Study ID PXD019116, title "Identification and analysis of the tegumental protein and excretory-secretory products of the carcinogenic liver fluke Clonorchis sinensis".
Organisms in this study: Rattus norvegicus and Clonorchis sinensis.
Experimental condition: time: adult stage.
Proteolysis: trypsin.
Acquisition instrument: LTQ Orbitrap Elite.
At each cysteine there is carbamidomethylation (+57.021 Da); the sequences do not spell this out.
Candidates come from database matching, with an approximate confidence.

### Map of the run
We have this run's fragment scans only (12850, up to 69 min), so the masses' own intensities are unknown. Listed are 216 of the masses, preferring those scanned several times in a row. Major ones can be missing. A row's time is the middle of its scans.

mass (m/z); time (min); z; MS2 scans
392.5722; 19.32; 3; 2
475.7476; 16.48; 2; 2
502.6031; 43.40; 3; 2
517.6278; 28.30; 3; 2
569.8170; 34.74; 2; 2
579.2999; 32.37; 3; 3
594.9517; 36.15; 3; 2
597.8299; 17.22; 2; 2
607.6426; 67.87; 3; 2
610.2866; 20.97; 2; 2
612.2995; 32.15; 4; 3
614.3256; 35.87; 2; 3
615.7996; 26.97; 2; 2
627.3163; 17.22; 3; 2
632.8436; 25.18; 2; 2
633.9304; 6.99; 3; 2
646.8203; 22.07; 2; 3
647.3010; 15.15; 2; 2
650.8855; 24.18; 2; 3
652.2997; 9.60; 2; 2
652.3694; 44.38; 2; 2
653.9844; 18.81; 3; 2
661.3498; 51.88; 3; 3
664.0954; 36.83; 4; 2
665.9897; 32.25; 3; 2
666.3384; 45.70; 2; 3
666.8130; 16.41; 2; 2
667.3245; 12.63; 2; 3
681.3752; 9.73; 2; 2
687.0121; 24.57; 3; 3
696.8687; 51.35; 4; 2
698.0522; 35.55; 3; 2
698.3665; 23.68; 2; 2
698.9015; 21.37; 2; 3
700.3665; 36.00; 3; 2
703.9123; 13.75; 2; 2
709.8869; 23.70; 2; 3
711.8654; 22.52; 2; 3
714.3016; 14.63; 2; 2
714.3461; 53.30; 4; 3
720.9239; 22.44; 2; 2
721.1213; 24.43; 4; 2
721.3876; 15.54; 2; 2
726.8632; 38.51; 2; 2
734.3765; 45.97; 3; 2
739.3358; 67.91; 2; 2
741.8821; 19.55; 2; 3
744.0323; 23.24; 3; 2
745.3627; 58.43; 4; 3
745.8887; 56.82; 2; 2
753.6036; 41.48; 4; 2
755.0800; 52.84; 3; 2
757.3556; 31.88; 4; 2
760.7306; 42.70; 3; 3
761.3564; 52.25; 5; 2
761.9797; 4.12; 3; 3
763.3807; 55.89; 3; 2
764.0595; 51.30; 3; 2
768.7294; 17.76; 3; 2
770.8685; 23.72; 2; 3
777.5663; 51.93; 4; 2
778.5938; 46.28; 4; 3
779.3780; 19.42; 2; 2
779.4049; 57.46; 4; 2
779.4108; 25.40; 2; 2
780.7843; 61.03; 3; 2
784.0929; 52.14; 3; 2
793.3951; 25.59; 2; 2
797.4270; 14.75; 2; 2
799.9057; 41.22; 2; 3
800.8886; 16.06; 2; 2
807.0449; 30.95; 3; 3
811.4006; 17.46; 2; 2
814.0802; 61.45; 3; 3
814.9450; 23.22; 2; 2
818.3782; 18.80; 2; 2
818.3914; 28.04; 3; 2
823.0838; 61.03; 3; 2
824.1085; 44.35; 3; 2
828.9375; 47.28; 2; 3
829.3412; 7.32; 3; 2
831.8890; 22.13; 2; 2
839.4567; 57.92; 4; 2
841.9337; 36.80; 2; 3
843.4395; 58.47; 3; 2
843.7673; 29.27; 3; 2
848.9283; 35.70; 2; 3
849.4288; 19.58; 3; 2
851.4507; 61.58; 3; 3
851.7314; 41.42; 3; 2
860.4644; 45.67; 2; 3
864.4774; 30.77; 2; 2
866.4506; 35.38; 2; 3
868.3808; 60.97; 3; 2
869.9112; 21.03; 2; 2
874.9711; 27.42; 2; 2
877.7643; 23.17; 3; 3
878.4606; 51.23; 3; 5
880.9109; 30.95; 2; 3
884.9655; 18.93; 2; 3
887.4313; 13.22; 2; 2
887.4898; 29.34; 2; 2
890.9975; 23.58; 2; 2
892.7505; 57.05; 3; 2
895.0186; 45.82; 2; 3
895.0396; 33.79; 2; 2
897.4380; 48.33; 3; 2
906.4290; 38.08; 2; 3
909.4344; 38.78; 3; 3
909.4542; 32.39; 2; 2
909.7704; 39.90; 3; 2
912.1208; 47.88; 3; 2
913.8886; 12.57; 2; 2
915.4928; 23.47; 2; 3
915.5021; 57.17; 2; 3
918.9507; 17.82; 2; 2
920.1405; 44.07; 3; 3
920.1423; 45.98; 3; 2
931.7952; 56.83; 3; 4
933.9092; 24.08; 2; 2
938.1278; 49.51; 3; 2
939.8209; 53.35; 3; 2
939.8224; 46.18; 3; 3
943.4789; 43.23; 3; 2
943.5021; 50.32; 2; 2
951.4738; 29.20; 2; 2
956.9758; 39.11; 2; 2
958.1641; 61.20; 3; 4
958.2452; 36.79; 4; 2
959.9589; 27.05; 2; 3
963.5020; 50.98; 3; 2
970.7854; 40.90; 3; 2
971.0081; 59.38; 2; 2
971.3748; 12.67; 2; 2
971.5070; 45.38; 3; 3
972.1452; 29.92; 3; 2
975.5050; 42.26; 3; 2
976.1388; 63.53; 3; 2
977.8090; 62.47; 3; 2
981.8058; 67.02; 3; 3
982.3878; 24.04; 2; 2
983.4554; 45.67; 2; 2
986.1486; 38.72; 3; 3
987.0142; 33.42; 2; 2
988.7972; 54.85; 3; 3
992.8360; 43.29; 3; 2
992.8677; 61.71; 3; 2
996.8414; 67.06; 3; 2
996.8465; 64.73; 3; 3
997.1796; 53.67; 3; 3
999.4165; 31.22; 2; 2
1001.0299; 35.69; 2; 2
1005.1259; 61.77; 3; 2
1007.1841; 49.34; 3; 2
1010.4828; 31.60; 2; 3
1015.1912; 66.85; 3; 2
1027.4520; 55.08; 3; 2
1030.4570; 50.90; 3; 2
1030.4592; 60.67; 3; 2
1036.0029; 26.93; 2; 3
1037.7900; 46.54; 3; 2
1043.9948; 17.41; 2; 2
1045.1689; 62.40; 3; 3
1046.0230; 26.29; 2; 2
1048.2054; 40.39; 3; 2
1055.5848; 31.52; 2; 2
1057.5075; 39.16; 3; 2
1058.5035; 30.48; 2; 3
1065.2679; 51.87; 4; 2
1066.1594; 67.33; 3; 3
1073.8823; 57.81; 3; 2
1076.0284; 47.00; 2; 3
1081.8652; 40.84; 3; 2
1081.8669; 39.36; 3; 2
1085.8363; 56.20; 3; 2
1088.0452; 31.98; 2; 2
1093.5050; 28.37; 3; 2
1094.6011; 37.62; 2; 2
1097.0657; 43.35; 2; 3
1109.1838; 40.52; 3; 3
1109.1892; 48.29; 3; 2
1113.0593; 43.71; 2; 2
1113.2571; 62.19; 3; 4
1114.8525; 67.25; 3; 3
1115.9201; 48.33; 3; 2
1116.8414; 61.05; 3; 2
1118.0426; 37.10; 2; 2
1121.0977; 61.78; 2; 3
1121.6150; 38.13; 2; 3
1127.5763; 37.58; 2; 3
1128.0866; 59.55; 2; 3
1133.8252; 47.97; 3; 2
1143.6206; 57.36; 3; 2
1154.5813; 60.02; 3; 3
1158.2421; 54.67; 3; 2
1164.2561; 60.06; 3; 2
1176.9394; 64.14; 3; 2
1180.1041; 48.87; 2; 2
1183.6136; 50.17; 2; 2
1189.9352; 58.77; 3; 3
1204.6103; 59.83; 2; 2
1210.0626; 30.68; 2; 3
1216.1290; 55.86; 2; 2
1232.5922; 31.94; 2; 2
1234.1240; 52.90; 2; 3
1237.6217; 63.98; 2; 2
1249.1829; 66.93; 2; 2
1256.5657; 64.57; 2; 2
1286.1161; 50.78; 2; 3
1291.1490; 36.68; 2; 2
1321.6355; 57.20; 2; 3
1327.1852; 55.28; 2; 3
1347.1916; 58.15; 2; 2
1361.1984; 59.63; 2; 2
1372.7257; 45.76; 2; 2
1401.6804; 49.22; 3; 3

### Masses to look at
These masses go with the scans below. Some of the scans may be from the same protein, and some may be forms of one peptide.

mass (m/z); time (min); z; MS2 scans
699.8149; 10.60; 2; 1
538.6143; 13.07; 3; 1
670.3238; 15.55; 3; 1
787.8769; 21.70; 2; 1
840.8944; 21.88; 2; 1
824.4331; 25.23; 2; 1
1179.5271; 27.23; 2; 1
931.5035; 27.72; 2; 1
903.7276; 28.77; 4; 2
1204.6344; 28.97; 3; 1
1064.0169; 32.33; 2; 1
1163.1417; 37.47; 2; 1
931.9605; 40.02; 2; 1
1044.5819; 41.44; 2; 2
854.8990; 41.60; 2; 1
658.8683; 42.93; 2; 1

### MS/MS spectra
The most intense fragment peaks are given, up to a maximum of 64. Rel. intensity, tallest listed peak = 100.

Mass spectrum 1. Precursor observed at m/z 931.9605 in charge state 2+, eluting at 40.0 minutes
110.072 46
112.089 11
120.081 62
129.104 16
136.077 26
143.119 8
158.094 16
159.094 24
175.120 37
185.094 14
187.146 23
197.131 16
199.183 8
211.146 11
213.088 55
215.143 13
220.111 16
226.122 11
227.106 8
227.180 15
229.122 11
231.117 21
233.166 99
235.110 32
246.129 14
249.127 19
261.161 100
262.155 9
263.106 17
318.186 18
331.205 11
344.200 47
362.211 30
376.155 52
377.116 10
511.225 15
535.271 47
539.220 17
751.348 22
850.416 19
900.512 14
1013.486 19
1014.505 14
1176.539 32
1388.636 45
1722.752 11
Labelled peaks:
175.12 y1
262.16 y2
535.27 y4
751.35 y6
850.42 y7
1013.49 y8
1176.54 y9
1388.64 y11
261.16 b2
362.21 b3
158.09 y1-NH3
344.20 b3-H2O
233.17 a2
185.09 PD-CO internal
187.15 TL-CO internal
197.13 TL-H2O internal
211.15 LP internal
213.09 PD internal
215.14 TL internal
231.12 FT-H2O internal
249.13 FT internal
376.16 PDY internal
377.12 TDC internal
539.22 PDYY internal
112.09 immonium R-NH3
120.08 immonium F
136.08 immonium Y
Top candidate: LFTLPDYYVTDCISR
Confidence in the match: 99%
Could also be: -

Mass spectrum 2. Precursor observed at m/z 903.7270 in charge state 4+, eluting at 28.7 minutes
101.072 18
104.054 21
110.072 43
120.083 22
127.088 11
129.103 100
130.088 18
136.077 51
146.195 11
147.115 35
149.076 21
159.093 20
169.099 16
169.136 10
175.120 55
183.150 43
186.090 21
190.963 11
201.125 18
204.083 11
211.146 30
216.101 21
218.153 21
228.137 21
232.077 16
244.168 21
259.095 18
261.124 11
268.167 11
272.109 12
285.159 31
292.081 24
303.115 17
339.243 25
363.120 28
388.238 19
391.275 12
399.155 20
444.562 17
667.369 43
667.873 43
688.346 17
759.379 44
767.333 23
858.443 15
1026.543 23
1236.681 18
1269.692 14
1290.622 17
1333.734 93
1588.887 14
Labelled peaks:
175.12 y1
388.24 y4
688.35 y7
759.38 y8
858.44 y9
1026.54 y11
1236.68 y13
1333.73 y14
667.37 y14 2+
292.08 b2
363.12 b3
767.33 b7
228.14 VAG internal
268.17 APV internal
285.16 VQG internal
303.12 CAA internal
339.24 PIK internal
101.07 immonium Q
104.05 immonium M
110.07 immonium H
136.08 immonium Y
667.87 y14 2+ isotope
Top candidate: MCAAPVHPSDINTVQGVYPIKPPLPAVAGNEGVGR
Confidence in the match: 90%
Could also be: -

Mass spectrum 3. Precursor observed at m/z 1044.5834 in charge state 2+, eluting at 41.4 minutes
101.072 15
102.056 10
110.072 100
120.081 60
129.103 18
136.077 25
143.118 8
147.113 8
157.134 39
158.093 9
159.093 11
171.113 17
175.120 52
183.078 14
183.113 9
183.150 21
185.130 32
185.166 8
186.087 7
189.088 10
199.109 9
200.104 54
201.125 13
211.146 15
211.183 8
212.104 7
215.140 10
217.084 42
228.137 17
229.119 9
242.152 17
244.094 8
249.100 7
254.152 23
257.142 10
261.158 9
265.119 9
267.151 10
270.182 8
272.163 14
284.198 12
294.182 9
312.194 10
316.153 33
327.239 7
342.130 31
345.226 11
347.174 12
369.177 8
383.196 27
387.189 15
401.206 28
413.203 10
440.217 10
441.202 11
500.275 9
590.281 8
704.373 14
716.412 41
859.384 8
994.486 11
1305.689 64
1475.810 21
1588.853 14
Labelled peaks:
175.12 y1
716.41 y6
1305.69 y11
185.13 b2
272.16 b3
401.21 b4
500.28 b5
158.09 y1-NH3
254.15 b3-H2O
383.20 b4-H2O
157.13 a2
270.18 VIG internal
284.20 IGL internal
294.18 PLT-H2O internal
312.19 PLT internal
316.15 SEV internal
101.07 immonium Q
102.06 immonium E
136.08 immonium Y
Top candidate: AISEVIGLPLTYDNLSQVR
Confidence in the match: 99%
Could also be: -

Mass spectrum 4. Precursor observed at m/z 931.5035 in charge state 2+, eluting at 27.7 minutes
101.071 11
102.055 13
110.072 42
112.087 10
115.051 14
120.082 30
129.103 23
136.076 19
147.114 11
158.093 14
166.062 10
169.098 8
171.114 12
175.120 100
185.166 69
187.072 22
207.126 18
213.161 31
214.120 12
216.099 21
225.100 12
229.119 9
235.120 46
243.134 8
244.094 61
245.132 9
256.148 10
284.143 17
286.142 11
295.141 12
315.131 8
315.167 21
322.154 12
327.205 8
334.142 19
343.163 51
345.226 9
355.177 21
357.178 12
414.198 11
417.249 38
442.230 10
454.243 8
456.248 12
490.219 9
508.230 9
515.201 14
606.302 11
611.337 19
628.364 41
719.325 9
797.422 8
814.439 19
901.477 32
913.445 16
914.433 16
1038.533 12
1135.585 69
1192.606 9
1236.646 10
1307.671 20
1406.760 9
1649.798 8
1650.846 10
Labelled peaks:
175.12 y1
345.23 y3
628.36 y5
814.44 y6
901.48 y7
1038.53 y8
1135.59 y9
1307.67 y11
213.16 b2
327.21 b4
456.25 b5
158.09 y1-NH3
611.34 y5-NH3
185.17 a2
115.05 GG internal
171.11 VA internal
187.07 GE internal
207.13 PH-CO internal
214.12 VGG internal
225.10 HS internal
229.12 EV internal
235.12 PH internal
244.09 GGE internal
256.15 WP-CO internal
284.14 WP internal
286.14 GEV internal
322.15 PHS internal
343.16 VGGE internal
355.18 PWA internal
357.18 GEVA internal
508.23 PHSW internal
102.06 immonium E
110.07 immonium H
112.09 immonium R-NH3
Top candidate: IVGGEVATPHSWPWAVR
Confidence in the match: 99%
Could also be: -

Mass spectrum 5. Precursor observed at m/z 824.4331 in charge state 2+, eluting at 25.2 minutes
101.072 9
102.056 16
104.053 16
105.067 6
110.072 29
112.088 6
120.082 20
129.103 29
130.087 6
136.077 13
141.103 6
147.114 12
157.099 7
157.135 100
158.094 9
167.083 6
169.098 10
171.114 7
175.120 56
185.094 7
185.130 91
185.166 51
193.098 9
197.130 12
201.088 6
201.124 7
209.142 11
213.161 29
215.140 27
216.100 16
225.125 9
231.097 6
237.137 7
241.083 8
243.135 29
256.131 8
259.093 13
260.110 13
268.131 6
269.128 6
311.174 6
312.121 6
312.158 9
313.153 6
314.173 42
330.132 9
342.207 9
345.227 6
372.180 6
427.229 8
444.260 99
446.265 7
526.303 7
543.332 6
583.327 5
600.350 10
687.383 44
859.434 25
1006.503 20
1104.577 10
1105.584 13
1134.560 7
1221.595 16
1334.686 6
Labelled peaks:
175.12 y1
345.23 y3
543.33 y5
600.35 y6
687.38 y7
859.43 y9
1006.50 y10
1134.56 y11
1221.60 y12
1334.69 y13
185.13 b2
314.17 b3
158.09 y1-NH3
526.30 y5-NH3
583.33 y6-NH3
157.14 a2
171.11 GI internal
201.12 LS internal
215.14 IE-CO internal
216.10 SQ internal
225.13 IE-H2O internal
243.14 IE internal
256.13 GPT internal
313.15 GPTG internal
101.07 immonium Q
102.06 immonium E
112.09 immonium R-NH3
120.08 immonium F
Top candidate: AIELSQFGDSGPTGIR
Confidence in the match: 99%
Could also be: -

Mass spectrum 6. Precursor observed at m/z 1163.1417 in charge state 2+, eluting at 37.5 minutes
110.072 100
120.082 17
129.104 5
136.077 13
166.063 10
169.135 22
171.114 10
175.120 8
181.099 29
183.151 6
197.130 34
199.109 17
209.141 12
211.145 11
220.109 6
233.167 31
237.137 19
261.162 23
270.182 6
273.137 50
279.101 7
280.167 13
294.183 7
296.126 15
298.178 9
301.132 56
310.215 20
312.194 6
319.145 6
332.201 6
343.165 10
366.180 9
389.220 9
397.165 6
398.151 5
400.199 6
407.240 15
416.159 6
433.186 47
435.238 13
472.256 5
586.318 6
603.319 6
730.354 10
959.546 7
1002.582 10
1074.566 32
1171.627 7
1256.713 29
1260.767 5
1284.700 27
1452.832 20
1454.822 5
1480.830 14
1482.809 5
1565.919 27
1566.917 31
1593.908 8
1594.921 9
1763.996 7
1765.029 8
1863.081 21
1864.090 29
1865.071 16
Labelled peaks: nothing assigned
Top candidate: no reliable match

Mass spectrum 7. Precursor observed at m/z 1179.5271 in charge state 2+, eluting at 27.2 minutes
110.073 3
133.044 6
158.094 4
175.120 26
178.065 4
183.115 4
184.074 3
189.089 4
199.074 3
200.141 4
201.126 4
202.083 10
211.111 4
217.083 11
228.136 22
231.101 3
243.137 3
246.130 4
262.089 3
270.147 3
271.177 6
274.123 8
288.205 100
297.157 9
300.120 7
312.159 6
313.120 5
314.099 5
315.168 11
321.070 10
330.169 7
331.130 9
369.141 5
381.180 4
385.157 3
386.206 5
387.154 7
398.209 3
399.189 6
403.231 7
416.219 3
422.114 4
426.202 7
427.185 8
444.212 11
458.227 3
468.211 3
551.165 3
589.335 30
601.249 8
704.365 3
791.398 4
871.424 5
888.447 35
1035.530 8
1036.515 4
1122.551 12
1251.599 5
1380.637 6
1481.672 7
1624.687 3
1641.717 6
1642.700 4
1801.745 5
Labelled peaks:
175.12 y1
288.21 y2
403.23 y3
589.34 y5
704.37 y6
791.40 y7
888.45 y8
1122.55 y10
1251.60 y11
1380.64 y12
1481.67 y13
1641.72 y14
1801.75 y15
228.14 b2
315.17 b3
444.21 b4
158.09 y1-NH3
271.18 y2-NH3
386.21 y3-NH3
871.42 y8-NH3
1624.69 y14-NH3
211.11 b2-NH3
297.16 b3-H2O
426.20 b4-H2O
427.19 b4-NH3
200.14 a2
416.22 a4
184.07 NS-H2O internal
189.09 SE-CO internal
199.07 SE-H2O internal
202.08 NS internal
217.08 SE internal
231.10 TE internal
243.14 EL internal
246.13 LC-CO internal
262.09 CT internal
274.12 LC internal
300.12 PSD internal
312.16 SEL-H2O internal
321.07 CC internal
330.17 SEL internal
331.13 NSE internal
387.15 PSDS internal
551.17 CCTE internal
601.25 PSDSVD internal
133.04 immonium C(cam)
Top candidate: LNSELCCTEESFPSDSVDLR
Confidence in the match: 99%
Could also be: -

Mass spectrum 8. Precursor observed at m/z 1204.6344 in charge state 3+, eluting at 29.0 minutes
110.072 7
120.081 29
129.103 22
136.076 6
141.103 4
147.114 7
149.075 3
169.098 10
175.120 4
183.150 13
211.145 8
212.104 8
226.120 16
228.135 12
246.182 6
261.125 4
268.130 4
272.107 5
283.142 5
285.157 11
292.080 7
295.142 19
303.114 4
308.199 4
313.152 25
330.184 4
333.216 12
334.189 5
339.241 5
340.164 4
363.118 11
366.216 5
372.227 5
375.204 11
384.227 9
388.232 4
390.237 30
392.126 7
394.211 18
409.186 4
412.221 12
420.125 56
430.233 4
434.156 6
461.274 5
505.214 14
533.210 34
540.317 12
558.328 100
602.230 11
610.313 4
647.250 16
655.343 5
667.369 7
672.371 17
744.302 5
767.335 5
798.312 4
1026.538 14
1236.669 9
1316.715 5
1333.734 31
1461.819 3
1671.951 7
The same neutral mass as scan 2, in a different charge state and at about the same time. Recurring here: that scan's b3, b7, y1, y4, y11, y13, y14 and y14 2+.
Labelled peaks:
175.12 y1
388.23 y4
1026.54 y11
1236.67 y13
1333.73 y14
667.37 y14 2+
1461.82 y15
1671.95 y17
292.08 b2
363.12 b3
434.16 b4
767.34 b7
1316.72 y14-NH3
110.07 immonium H
136.08 immonium Y
Top candidate: MCAAPVHPSDINTVQGVYPIKPPLPAVAGNEGVGR
Confidence in the match: 90%
Could also be: -

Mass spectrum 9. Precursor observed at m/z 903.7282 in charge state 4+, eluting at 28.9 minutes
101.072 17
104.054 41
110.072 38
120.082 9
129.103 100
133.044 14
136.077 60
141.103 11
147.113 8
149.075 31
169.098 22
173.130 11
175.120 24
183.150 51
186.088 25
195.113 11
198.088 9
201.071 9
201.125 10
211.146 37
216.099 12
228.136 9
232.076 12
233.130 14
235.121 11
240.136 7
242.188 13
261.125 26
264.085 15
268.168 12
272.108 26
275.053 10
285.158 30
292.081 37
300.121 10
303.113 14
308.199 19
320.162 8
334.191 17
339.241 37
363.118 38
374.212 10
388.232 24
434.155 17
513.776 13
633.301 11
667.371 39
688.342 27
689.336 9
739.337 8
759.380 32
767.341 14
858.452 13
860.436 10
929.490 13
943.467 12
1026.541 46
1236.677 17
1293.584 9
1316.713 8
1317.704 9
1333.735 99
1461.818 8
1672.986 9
Same neutral mass as scan 8, in a different charge state and at about the same time. The peaks in common include that scan's b7, y1, y4, y11, y13, y14, y14 2+ and y15.
Labelled peaks:
175.12 y1
388.23 y4
688.34 y7
759.38 y8
858.45 y9
929.49 y10
1026.54 y11
513.78 y11 2+
1236.68 y13
1333.74 y14
667.37 y14 2+
1461.82 y15
292.08 b2
363.12 b3
434.16 b4
767.34 b7
1293.58 b12
1316.71 y14-NH3
264.09 a2
141.10 AP-CO internal
169.10 AP internal
173.13 TV-CO internal
183.15 PI-CO internal
186.09 QG internal
195.11 PP internal
198.09 NT-H2O internal
201.13 TV internal
211.15 PI internal
216.10 NT internal
228.14 IN internal
232.08 CA internal
233.13 YP-CO internal
235.12 HP internal
240.14 AAP internal
242.19 IK internal
261.13 YP internal
268.17 APV internal
285.16 VQG internal
300.12 PSD internal
303.11 CAA internal
308.20 PPL internal
320.16 GVY internal
334.19 PVH internal
339.24 PIK internal
374.21 YPI internal
633.30 PVHPSD internal
101.07 immonium Q
104.05 immonium M
110.07 immonium H
133.04 immonium C(cam)
136.08 immonium Y
Top candidate: MCAAPVHPSDINTVQGVYPIKPPLPAVAGNEGVGR
Confidence in the match: 90%
Could also be: -

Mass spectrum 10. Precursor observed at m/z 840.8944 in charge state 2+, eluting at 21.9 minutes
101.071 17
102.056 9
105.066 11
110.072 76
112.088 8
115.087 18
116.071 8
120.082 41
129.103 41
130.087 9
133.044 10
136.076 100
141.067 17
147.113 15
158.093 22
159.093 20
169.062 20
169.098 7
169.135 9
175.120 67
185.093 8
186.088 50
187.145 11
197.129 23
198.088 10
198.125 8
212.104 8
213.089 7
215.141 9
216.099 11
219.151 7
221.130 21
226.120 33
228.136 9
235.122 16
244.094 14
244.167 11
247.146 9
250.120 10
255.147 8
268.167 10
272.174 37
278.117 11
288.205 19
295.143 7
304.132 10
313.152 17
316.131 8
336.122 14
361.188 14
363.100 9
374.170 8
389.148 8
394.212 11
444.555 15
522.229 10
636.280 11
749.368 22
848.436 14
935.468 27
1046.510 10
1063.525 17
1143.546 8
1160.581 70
Labelled peaks:
175.12 y1
636.28 y5
749.37 y6
848.44 y7
935.47 y8
1063.53 y9
1160.58 y10
186.09 b2
374.17 y3-NH3
1143.55 y10-NH3
169.06 b2-NH3
389.15 b4-NH3
158.09 a2
295.14 PQS-H2O internal
313.15 PQS internal
336.12 YGD internal
101.07 immonium Q
102.06 immonium E
112.09 immonium R-NH3
136.08 immonium Y
Top candidate: ANYGDPQSVLNMSER
Confidence in the match: 99%
Could also be: -

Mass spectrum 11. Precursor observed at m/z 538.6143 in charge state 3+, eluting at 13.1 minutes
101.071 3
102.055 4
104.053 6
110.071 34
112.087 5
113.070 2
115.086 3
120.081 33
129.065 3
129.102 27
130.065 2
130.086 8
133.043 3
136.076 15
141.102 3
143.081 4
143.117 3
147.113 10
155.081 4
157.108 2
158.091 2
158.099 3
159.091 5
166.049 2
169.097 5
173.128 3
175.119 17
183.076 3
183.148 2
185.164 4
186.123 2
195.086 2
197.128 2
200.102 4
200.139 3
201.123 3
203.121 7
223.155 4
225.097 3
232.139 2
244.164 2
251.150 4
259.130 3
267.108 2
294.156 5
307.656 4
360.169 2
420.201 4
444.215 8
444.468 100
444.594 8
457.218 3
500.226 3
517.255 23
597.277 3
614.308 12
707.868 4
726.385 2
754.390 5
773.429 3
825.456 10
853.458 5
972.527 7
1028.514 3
Labelled peaks:
175.12 y1
232.14 y2
420.20 y4
517.26 y5
259.13 y5 2+
614.31 y6
307.66 y6 2+
1028.51 y10
707.87 y13 2+
200.10 b2
754.39 b7
853.46 b8
157.11 y1-H2O
158.09 y1-NH3
500.23 y5-NH3
597.28 y6-NH3
183.08 b2-NH3
726.39 a7
825.46 a8
101.07 immonium Q
102.06 immonium E
104.05 immonium M
112.09 immonium R-NH3
120.08 immonium F
Top candidate: AQETRPAVFPPGMGR
Confidence in the match: 99%
Could also be: -

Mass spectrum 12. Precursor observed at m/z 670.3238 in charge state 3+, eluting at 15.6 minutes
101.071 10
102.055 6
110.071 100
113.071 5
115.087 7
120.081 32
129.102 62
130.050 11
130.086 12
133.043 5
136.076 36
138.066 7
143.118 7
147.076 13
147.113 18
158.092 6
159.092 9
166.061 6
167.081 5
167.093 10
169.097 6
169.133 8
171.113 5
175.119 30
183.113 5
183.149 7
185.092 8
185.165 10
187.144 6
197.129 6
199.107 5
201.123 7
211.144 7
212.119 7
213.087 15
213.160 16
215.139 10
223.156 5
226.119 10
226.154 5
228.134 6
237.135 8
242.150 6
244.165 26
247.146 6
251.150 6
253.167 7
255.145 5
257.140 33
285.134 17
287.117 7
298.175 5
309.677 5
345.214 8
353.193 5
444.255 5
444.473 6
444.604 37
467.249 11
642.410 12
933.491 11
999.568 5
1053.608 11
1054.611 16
Labelled peaks:
147.11 y1
129.10 y1-H2O
130.09 y1-NH3
102.06 immonium E
110.07 immonium H
133.04 immonium C(cam)
136.08 immonium Y
Top candidate: KYYPDLNEDVHICAGSK
Confidence in the match: 50%
Could also be: LPDYERALECCDNILK, probability 10%; something else, probability 40%
The evidence is split between these peptides.

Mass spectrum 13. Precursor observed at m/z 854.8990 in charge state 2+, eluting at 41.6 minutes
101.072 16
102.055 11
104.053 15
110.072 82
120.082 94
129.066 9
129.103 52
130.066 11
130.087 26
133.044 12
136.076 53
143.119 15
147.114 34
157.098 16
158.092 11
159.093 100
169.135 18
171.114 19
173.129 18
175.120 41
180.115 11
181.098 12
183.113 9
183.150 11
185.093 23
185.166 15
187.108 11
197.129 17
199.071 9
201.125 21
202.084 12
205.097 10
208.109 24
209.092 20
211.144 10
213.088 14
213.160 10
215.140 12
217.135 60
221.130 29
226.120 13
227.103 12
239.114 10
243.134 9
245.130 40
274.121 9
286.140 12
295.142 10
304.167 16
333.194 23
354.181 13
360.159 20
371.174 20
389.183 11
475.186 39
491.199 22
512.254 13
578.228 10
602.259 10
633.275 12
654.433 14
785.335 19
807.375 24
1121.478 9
Labelled peaks:
147.11 y1
333.19 y2
807.38 y6
226.12 b2
129.10 y1-H2O
130.09 y1-NH3
208.11 b2-H2O
209.09 b2-NH3
295.14 b3-H2O
785.34 b7-H2O
101.07 a1
491.20 PFMD internal
104.05 immonium M
120.08 immonium F
159.09 immonium W
Top candidate: QPSPFMDVPFDDWK
Confidence in the match: 50%
Could also be: something else, probability 50%

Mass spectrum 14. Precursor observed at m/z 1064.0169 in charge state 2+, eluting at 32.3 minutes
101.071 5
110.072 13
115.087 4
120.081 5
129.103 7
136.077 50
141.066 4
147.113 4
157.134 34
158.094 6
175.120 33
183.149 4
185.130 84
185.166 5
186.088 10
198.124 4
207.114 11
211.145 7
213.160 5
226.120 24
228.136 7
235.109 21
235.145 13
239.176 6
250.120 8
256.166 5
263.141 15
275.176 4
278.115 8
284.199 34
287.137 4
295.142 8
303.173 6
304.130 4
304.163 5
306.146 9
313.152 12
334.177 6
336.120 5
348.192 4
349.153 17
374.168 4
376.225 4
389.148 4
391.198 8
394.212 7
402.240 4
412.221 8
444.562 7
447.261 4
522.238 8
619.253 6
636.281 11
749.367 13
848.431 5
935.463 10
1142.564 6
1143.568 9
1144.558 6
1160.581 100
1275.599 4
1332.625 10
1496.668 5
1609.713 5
Relative to scan 10, this peptide measures about 446.24 Da heavier. Recurring here: that scan's y1, y5, y6, y7, y8 and y10.
Labelled peaks:
175.12 y1
304.16 y2
391.20 y3
522.24 y4
636.28 y5
749.37 y6
848.43 y7
935.46 y8
1160.58 y10
1275.60 y11
1332.63 y12
185.13 b2
284.20 b3
447.26 b4
158.09 y1-NH3
287.14 y2-NH3
374.17 y3-NH3
619.25 y5-NH3
1142.56 y10-H2O
1143.57 y10-NH3
157.13 a2
185.17 LV-CO internal
186.09 AN internal
198.12 PQ-CO internal
207.11 YA-CO internal
213.16 LV internal
226.12 PQ internal
228.14 LN internal
235.11 YA internal
235.15 VY-CO internal
250.12 NY-CO internal
263.14 VY internal
278.12 NY internal
295.14 PQS-H2O internal
313.15 PQS internal
334.18 VYA internal
336.12 YGD internal
349.15 YAN internal
376.23 LVY internal
412.22 PQSV internal
101.07 immonium Q
136.08 immonium Y
Top candidate: ALVYANYGDPQSVLNMSER
Confidence in the match: 99%
Could also be: -

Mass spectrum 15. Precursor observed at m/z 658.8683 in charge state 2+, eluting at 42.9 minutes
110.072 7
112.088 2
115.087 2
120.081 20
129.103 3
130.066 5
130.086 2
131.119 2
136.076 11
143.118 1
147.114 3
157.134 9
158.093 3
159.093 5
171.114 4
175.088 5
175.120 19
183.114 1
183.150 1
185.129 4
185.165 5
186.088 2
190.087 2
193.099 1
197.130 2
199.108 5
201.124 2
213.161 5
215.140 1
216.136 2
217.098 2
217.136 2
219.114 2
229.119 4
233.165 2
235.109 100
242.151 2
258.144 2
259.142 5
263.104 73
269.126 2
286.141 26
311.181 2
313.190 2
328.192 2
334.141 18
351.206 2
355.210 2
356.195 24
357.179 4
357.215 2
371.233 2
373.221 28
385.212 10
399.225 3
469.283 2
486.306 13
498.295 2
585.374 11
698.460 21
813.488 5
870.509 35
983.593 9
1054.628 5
Labelled peaks:
175.12 y1
373.22 y3
486.31 y4
585.37 y5
698.46 y6
813.49 y7
870.51 y8
983.59 y9
1054.63 y10
263.10 b2
334.14 b3
158.09 y1-NH3
259.14 y2-NH3
355.21 y3-H2O
356.20 y3-NH3
469.28 y4-NH3
235.11 a2
143.12 IG-CO internal
157.13 AI-CO internal
171.11 IG internal
185.13 AI internal
185.17 LV-CO internal
199.11 PT internal
201.12 DL-CO internal
213.16 LV internal
219.11 FA internal
229.12 DL internal
242.15 AIG internal
286.14 IGD internal
357.18 AIGD internal
385.21 GDLV internal
399.23 IGDL internal
112.09 immonium R-NH3
120.08 immonium F
Top candidate: DFAIGDLVIPTR
Confidence in the match: 99%
Could also be: -

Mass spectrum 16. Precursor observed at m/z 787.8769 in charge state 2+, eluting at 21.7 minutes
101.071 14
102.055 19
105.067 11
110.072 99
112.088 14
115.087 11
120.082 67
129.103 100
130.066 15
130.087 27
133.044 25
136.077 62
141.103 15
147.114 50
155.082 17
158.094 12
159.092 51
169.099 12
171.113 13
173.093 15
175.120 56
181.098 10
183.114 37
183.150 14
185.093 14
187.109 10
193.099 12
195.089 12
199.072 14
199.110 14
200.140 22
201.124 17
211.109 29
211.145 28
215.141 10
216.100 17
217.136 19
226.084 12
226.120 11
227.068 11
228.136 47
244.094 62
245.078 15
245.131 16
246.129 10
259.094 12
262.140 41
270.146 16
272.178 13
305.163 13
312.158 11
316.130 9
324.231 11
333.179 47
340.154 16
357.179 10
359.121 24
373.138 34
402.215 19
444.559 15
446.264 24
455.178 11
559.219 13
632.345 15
Labelled peaks:
147.11 y1
262.14 y2
333.18 y3
446.26 y4
632.35 y5
228.14 b2
357.18 b3
129.10 y1-H2O
130.09 y1-NH3
211.11 b2-NH3
340.15 b3-NH3
455.18 b4-NH3
200.14 a2
359.12 NED internal
373.14 NEE internal
559.22 NEEW internal
102.06 immonium E
159.09 immonium W
Top candidate: LNEDVNEEWLADK
Confidence in the match: 99%
Could also be: -

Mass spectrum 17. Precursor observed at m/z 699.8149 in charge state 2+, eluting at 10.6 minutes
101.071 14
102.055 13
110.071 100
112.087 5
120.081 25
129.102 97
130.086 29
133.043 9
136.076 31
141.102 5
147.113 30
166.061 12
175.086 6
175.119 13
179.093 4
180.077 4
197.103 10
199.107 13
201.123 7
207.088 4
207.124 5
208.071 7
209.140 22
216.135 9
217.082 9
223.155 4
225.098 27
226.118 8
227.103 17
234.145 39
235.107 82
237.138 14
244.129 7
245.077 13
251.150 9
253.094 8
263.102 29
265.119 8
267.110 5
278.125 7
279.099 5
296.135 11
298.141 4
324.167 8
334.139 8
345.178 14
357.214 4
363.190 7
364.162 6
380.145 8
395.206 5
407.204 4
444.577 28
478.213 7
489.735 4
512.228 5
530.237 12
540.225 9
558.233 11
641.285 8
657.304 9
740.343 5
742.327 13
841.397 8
Labelled peaks:
147.11 y1
234.15 y2
363.19 y3
478.21 y4
641.29 y5
742.33 y6
841.40 y7
489.74 y8 2+
263.10 b2
334.14 b3
558.23 b5
657.30 b6
129.10 y1-H2O
130.09 y1-NH3
216.14 y2-H2O
345.18 y3-H2O
540.23 b5-H2O
740.34 b7-H2O
235.11 a2
530.24 a5
197.10 SH-CO internal
201.12 VT internal
207.09 SH-H2O internal
209.14 HV-CO internal
217.08 ES internal
225.10 SH internal
237.14 HV internal
245.08 DE internal
265.12 TY internal
278.13 ASH-H2O internal
279.10 YD internal
296.14 ASH internal
324.17 SHV internal
380.15 TYD internal
395.21 ASHV internal
102.06 immonium E
110.07 immonium H
120.08 immonium F
136.08 immonium Y
Top candidate: DFASHVTYDESK
Confidence in the match: 99%
Could also be: -

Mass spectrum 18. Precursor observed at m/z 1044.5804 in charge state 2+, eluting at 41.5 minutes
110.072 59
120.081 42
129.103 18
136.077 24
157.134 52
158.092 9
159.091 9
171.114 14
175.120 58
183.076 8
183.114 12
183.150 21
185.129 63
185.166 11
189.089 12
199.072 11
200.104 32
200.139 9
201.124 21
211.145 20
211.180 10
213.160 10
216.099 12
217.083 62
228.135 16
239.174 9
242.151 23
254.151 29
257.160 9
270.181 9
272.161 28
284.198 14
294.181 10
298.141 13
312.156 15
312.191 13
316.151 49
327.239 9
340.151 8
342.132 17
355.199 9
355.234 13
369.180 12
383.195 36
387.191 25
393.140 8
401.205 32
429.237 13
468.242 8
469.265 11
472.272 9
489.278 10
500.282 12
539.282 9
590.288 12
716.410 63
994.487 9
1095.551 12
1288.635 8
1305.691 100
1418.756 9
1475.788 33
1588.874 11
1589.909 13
The same precursor as scan 3 and at about the same time. The peaks in common include scan 3's b2, b3, b4, y1, y6 and y11.
Labelled peaks:
175.12 y1
489.28 y4
716.41 y6
994.49 y8
1095.55 y9
1305.69 y11
1418.76 y12
1475.79 y13
1588.87 y14
185.13 b2
272.16 b3
401.21 b4
158.09 y1-NH3
257.16 y2-NH3
254.15 b3-H2O
383.20 b4-H2O
157.13 a2
171.11 IG internal
183.11 IS-H2O internal
183.15 LP-CO internal
185.17 VI-CO internal
189.09 SE-CO internal
199.07 SE-H2O internal
200.14 NL-CO internal
201.12 IS internal
211.15 LP internal
213.16 VI internal
216.10 SQ internal
217.08 SE internal
228.14 NL internal
270.18 VIG internal
284.20 IGL internal
294.18 PLT-H2O internal
298.14 SEV-H2O internal
312.19 PLT internal
316.15 SEV internal
393.14 YDN internal
429.24 ISEV internal
590.29 PLTYD internal
136.08 immonium Y
Top candidate: AISEVIGLPLTYDNLSQVR
Confidence in the match: 99%
Could also be: -

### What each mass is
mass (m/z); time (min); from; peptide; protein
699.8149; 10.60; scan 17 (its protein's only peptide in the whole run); DFASHVTYDESK; Dynein light chain LC6, flagellar outer arm (A0A8T1MYG5) (rests on one peptide)
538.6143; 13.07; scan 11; AQETRPAVFPPGMGR; NADH-ubiquinone oxidoreductase 75 kDa subunit, mitochondrial (A0A419PMB0)
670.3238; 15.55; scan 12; KYYPDLNEDVHICAGSK (only a guess); Chymotrypsinogen A (H2KPU0), if the peptide is right
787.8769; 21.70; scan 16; LNEDVNEEWLADK; NADH-ubiquinone oxidoreductase 75 kDa subunit, mitochondrial (A0A419PMB0)
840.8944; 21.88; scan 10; ANYGDPQSVLNMSER; Enoyl-[acyl-carrier-protein] reductase, mitochondrial (G7Y8S7)
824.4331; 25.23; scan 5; AIELSQFGDSGPTGIR; Enoyl-[acyl-carrier-protein] reductase, mitochondrial (G7Y8S7)
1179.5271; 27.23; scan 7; LNSELCCTEESFPSDSVDLR; NADH-ubiquinone oxidoreductase 75 kDa subunit, mitochondrial (A0A419PMB0)
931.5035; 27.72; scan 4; IVGGEVATPHSWPWAVR; Chymotrypsinogen A (H2KPU0)
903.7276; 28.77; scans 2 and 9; MCAAPVHPSDINTVQGVYPIKPPLPAVAGNEGVGR; Enoyl-[acyl-carrier-protein] reductase, mitochondrial (G7Y8S7)
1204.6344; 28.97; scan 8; MCAAPVHPSDINTVQGVYPIKPPLPAVAGNEGVGR; Enoyl-[acyl-carrier-protein] reductase, mitochondrial (G7Y8S7)
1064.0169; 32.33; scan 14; ALVYANYGDPQSVLNMSER; Enoyl-[acyl-carrier-protein] reductase, mitochondrial (G7Y8S7)
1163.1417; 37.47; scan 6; unknown; -
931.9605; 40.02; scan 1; LFTLPDYYVTDCISR; NADH-ubiquinone oxidoreductase 75 kDa subunit, mitochondrial (A0A419PMB0)
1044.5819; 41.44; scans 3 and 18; AISEVIGLPLTYDNLSQVR; NADH-ubiquinone oxidoreductase 75 kDa subunit, mitochondrial (A0A419PMB0)
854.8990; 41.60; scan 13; QPSPFMDVPFDDWK (only a guess); Enoyl-[acyl-carrier-protein] reductase, mitochondrial (G7Y8S7), if the peptide is right
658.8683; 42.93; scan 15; DFAIGDLVIPTR; Enoyl-[acyl-carrier-protein] reductase, mitochondrial (G7Y8S7)

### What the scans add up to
- Scans 1, 3, 7, 11, 16 and 18: 5 peptides of NADH-ubiquinone oxidoreductase 75 kDa subunit, mitochondrial (CSKR_102088, A0A419PMB0). These scans cover residues 312-324, 409-428, 646-660, 668-686 and 736-750 of its 769 residues.
- Scans 2, 5, 8, 9, 10, 14 and 15: 5 peptides of Enoyl-[acyl-carrier-protein] reductase, mitochondrial (CLF_102925, G7Y8S7). These scans cover residues 415-433, 447-481, 491-502 and 731-746 of its 754 residues. Scan 13 may belong here too.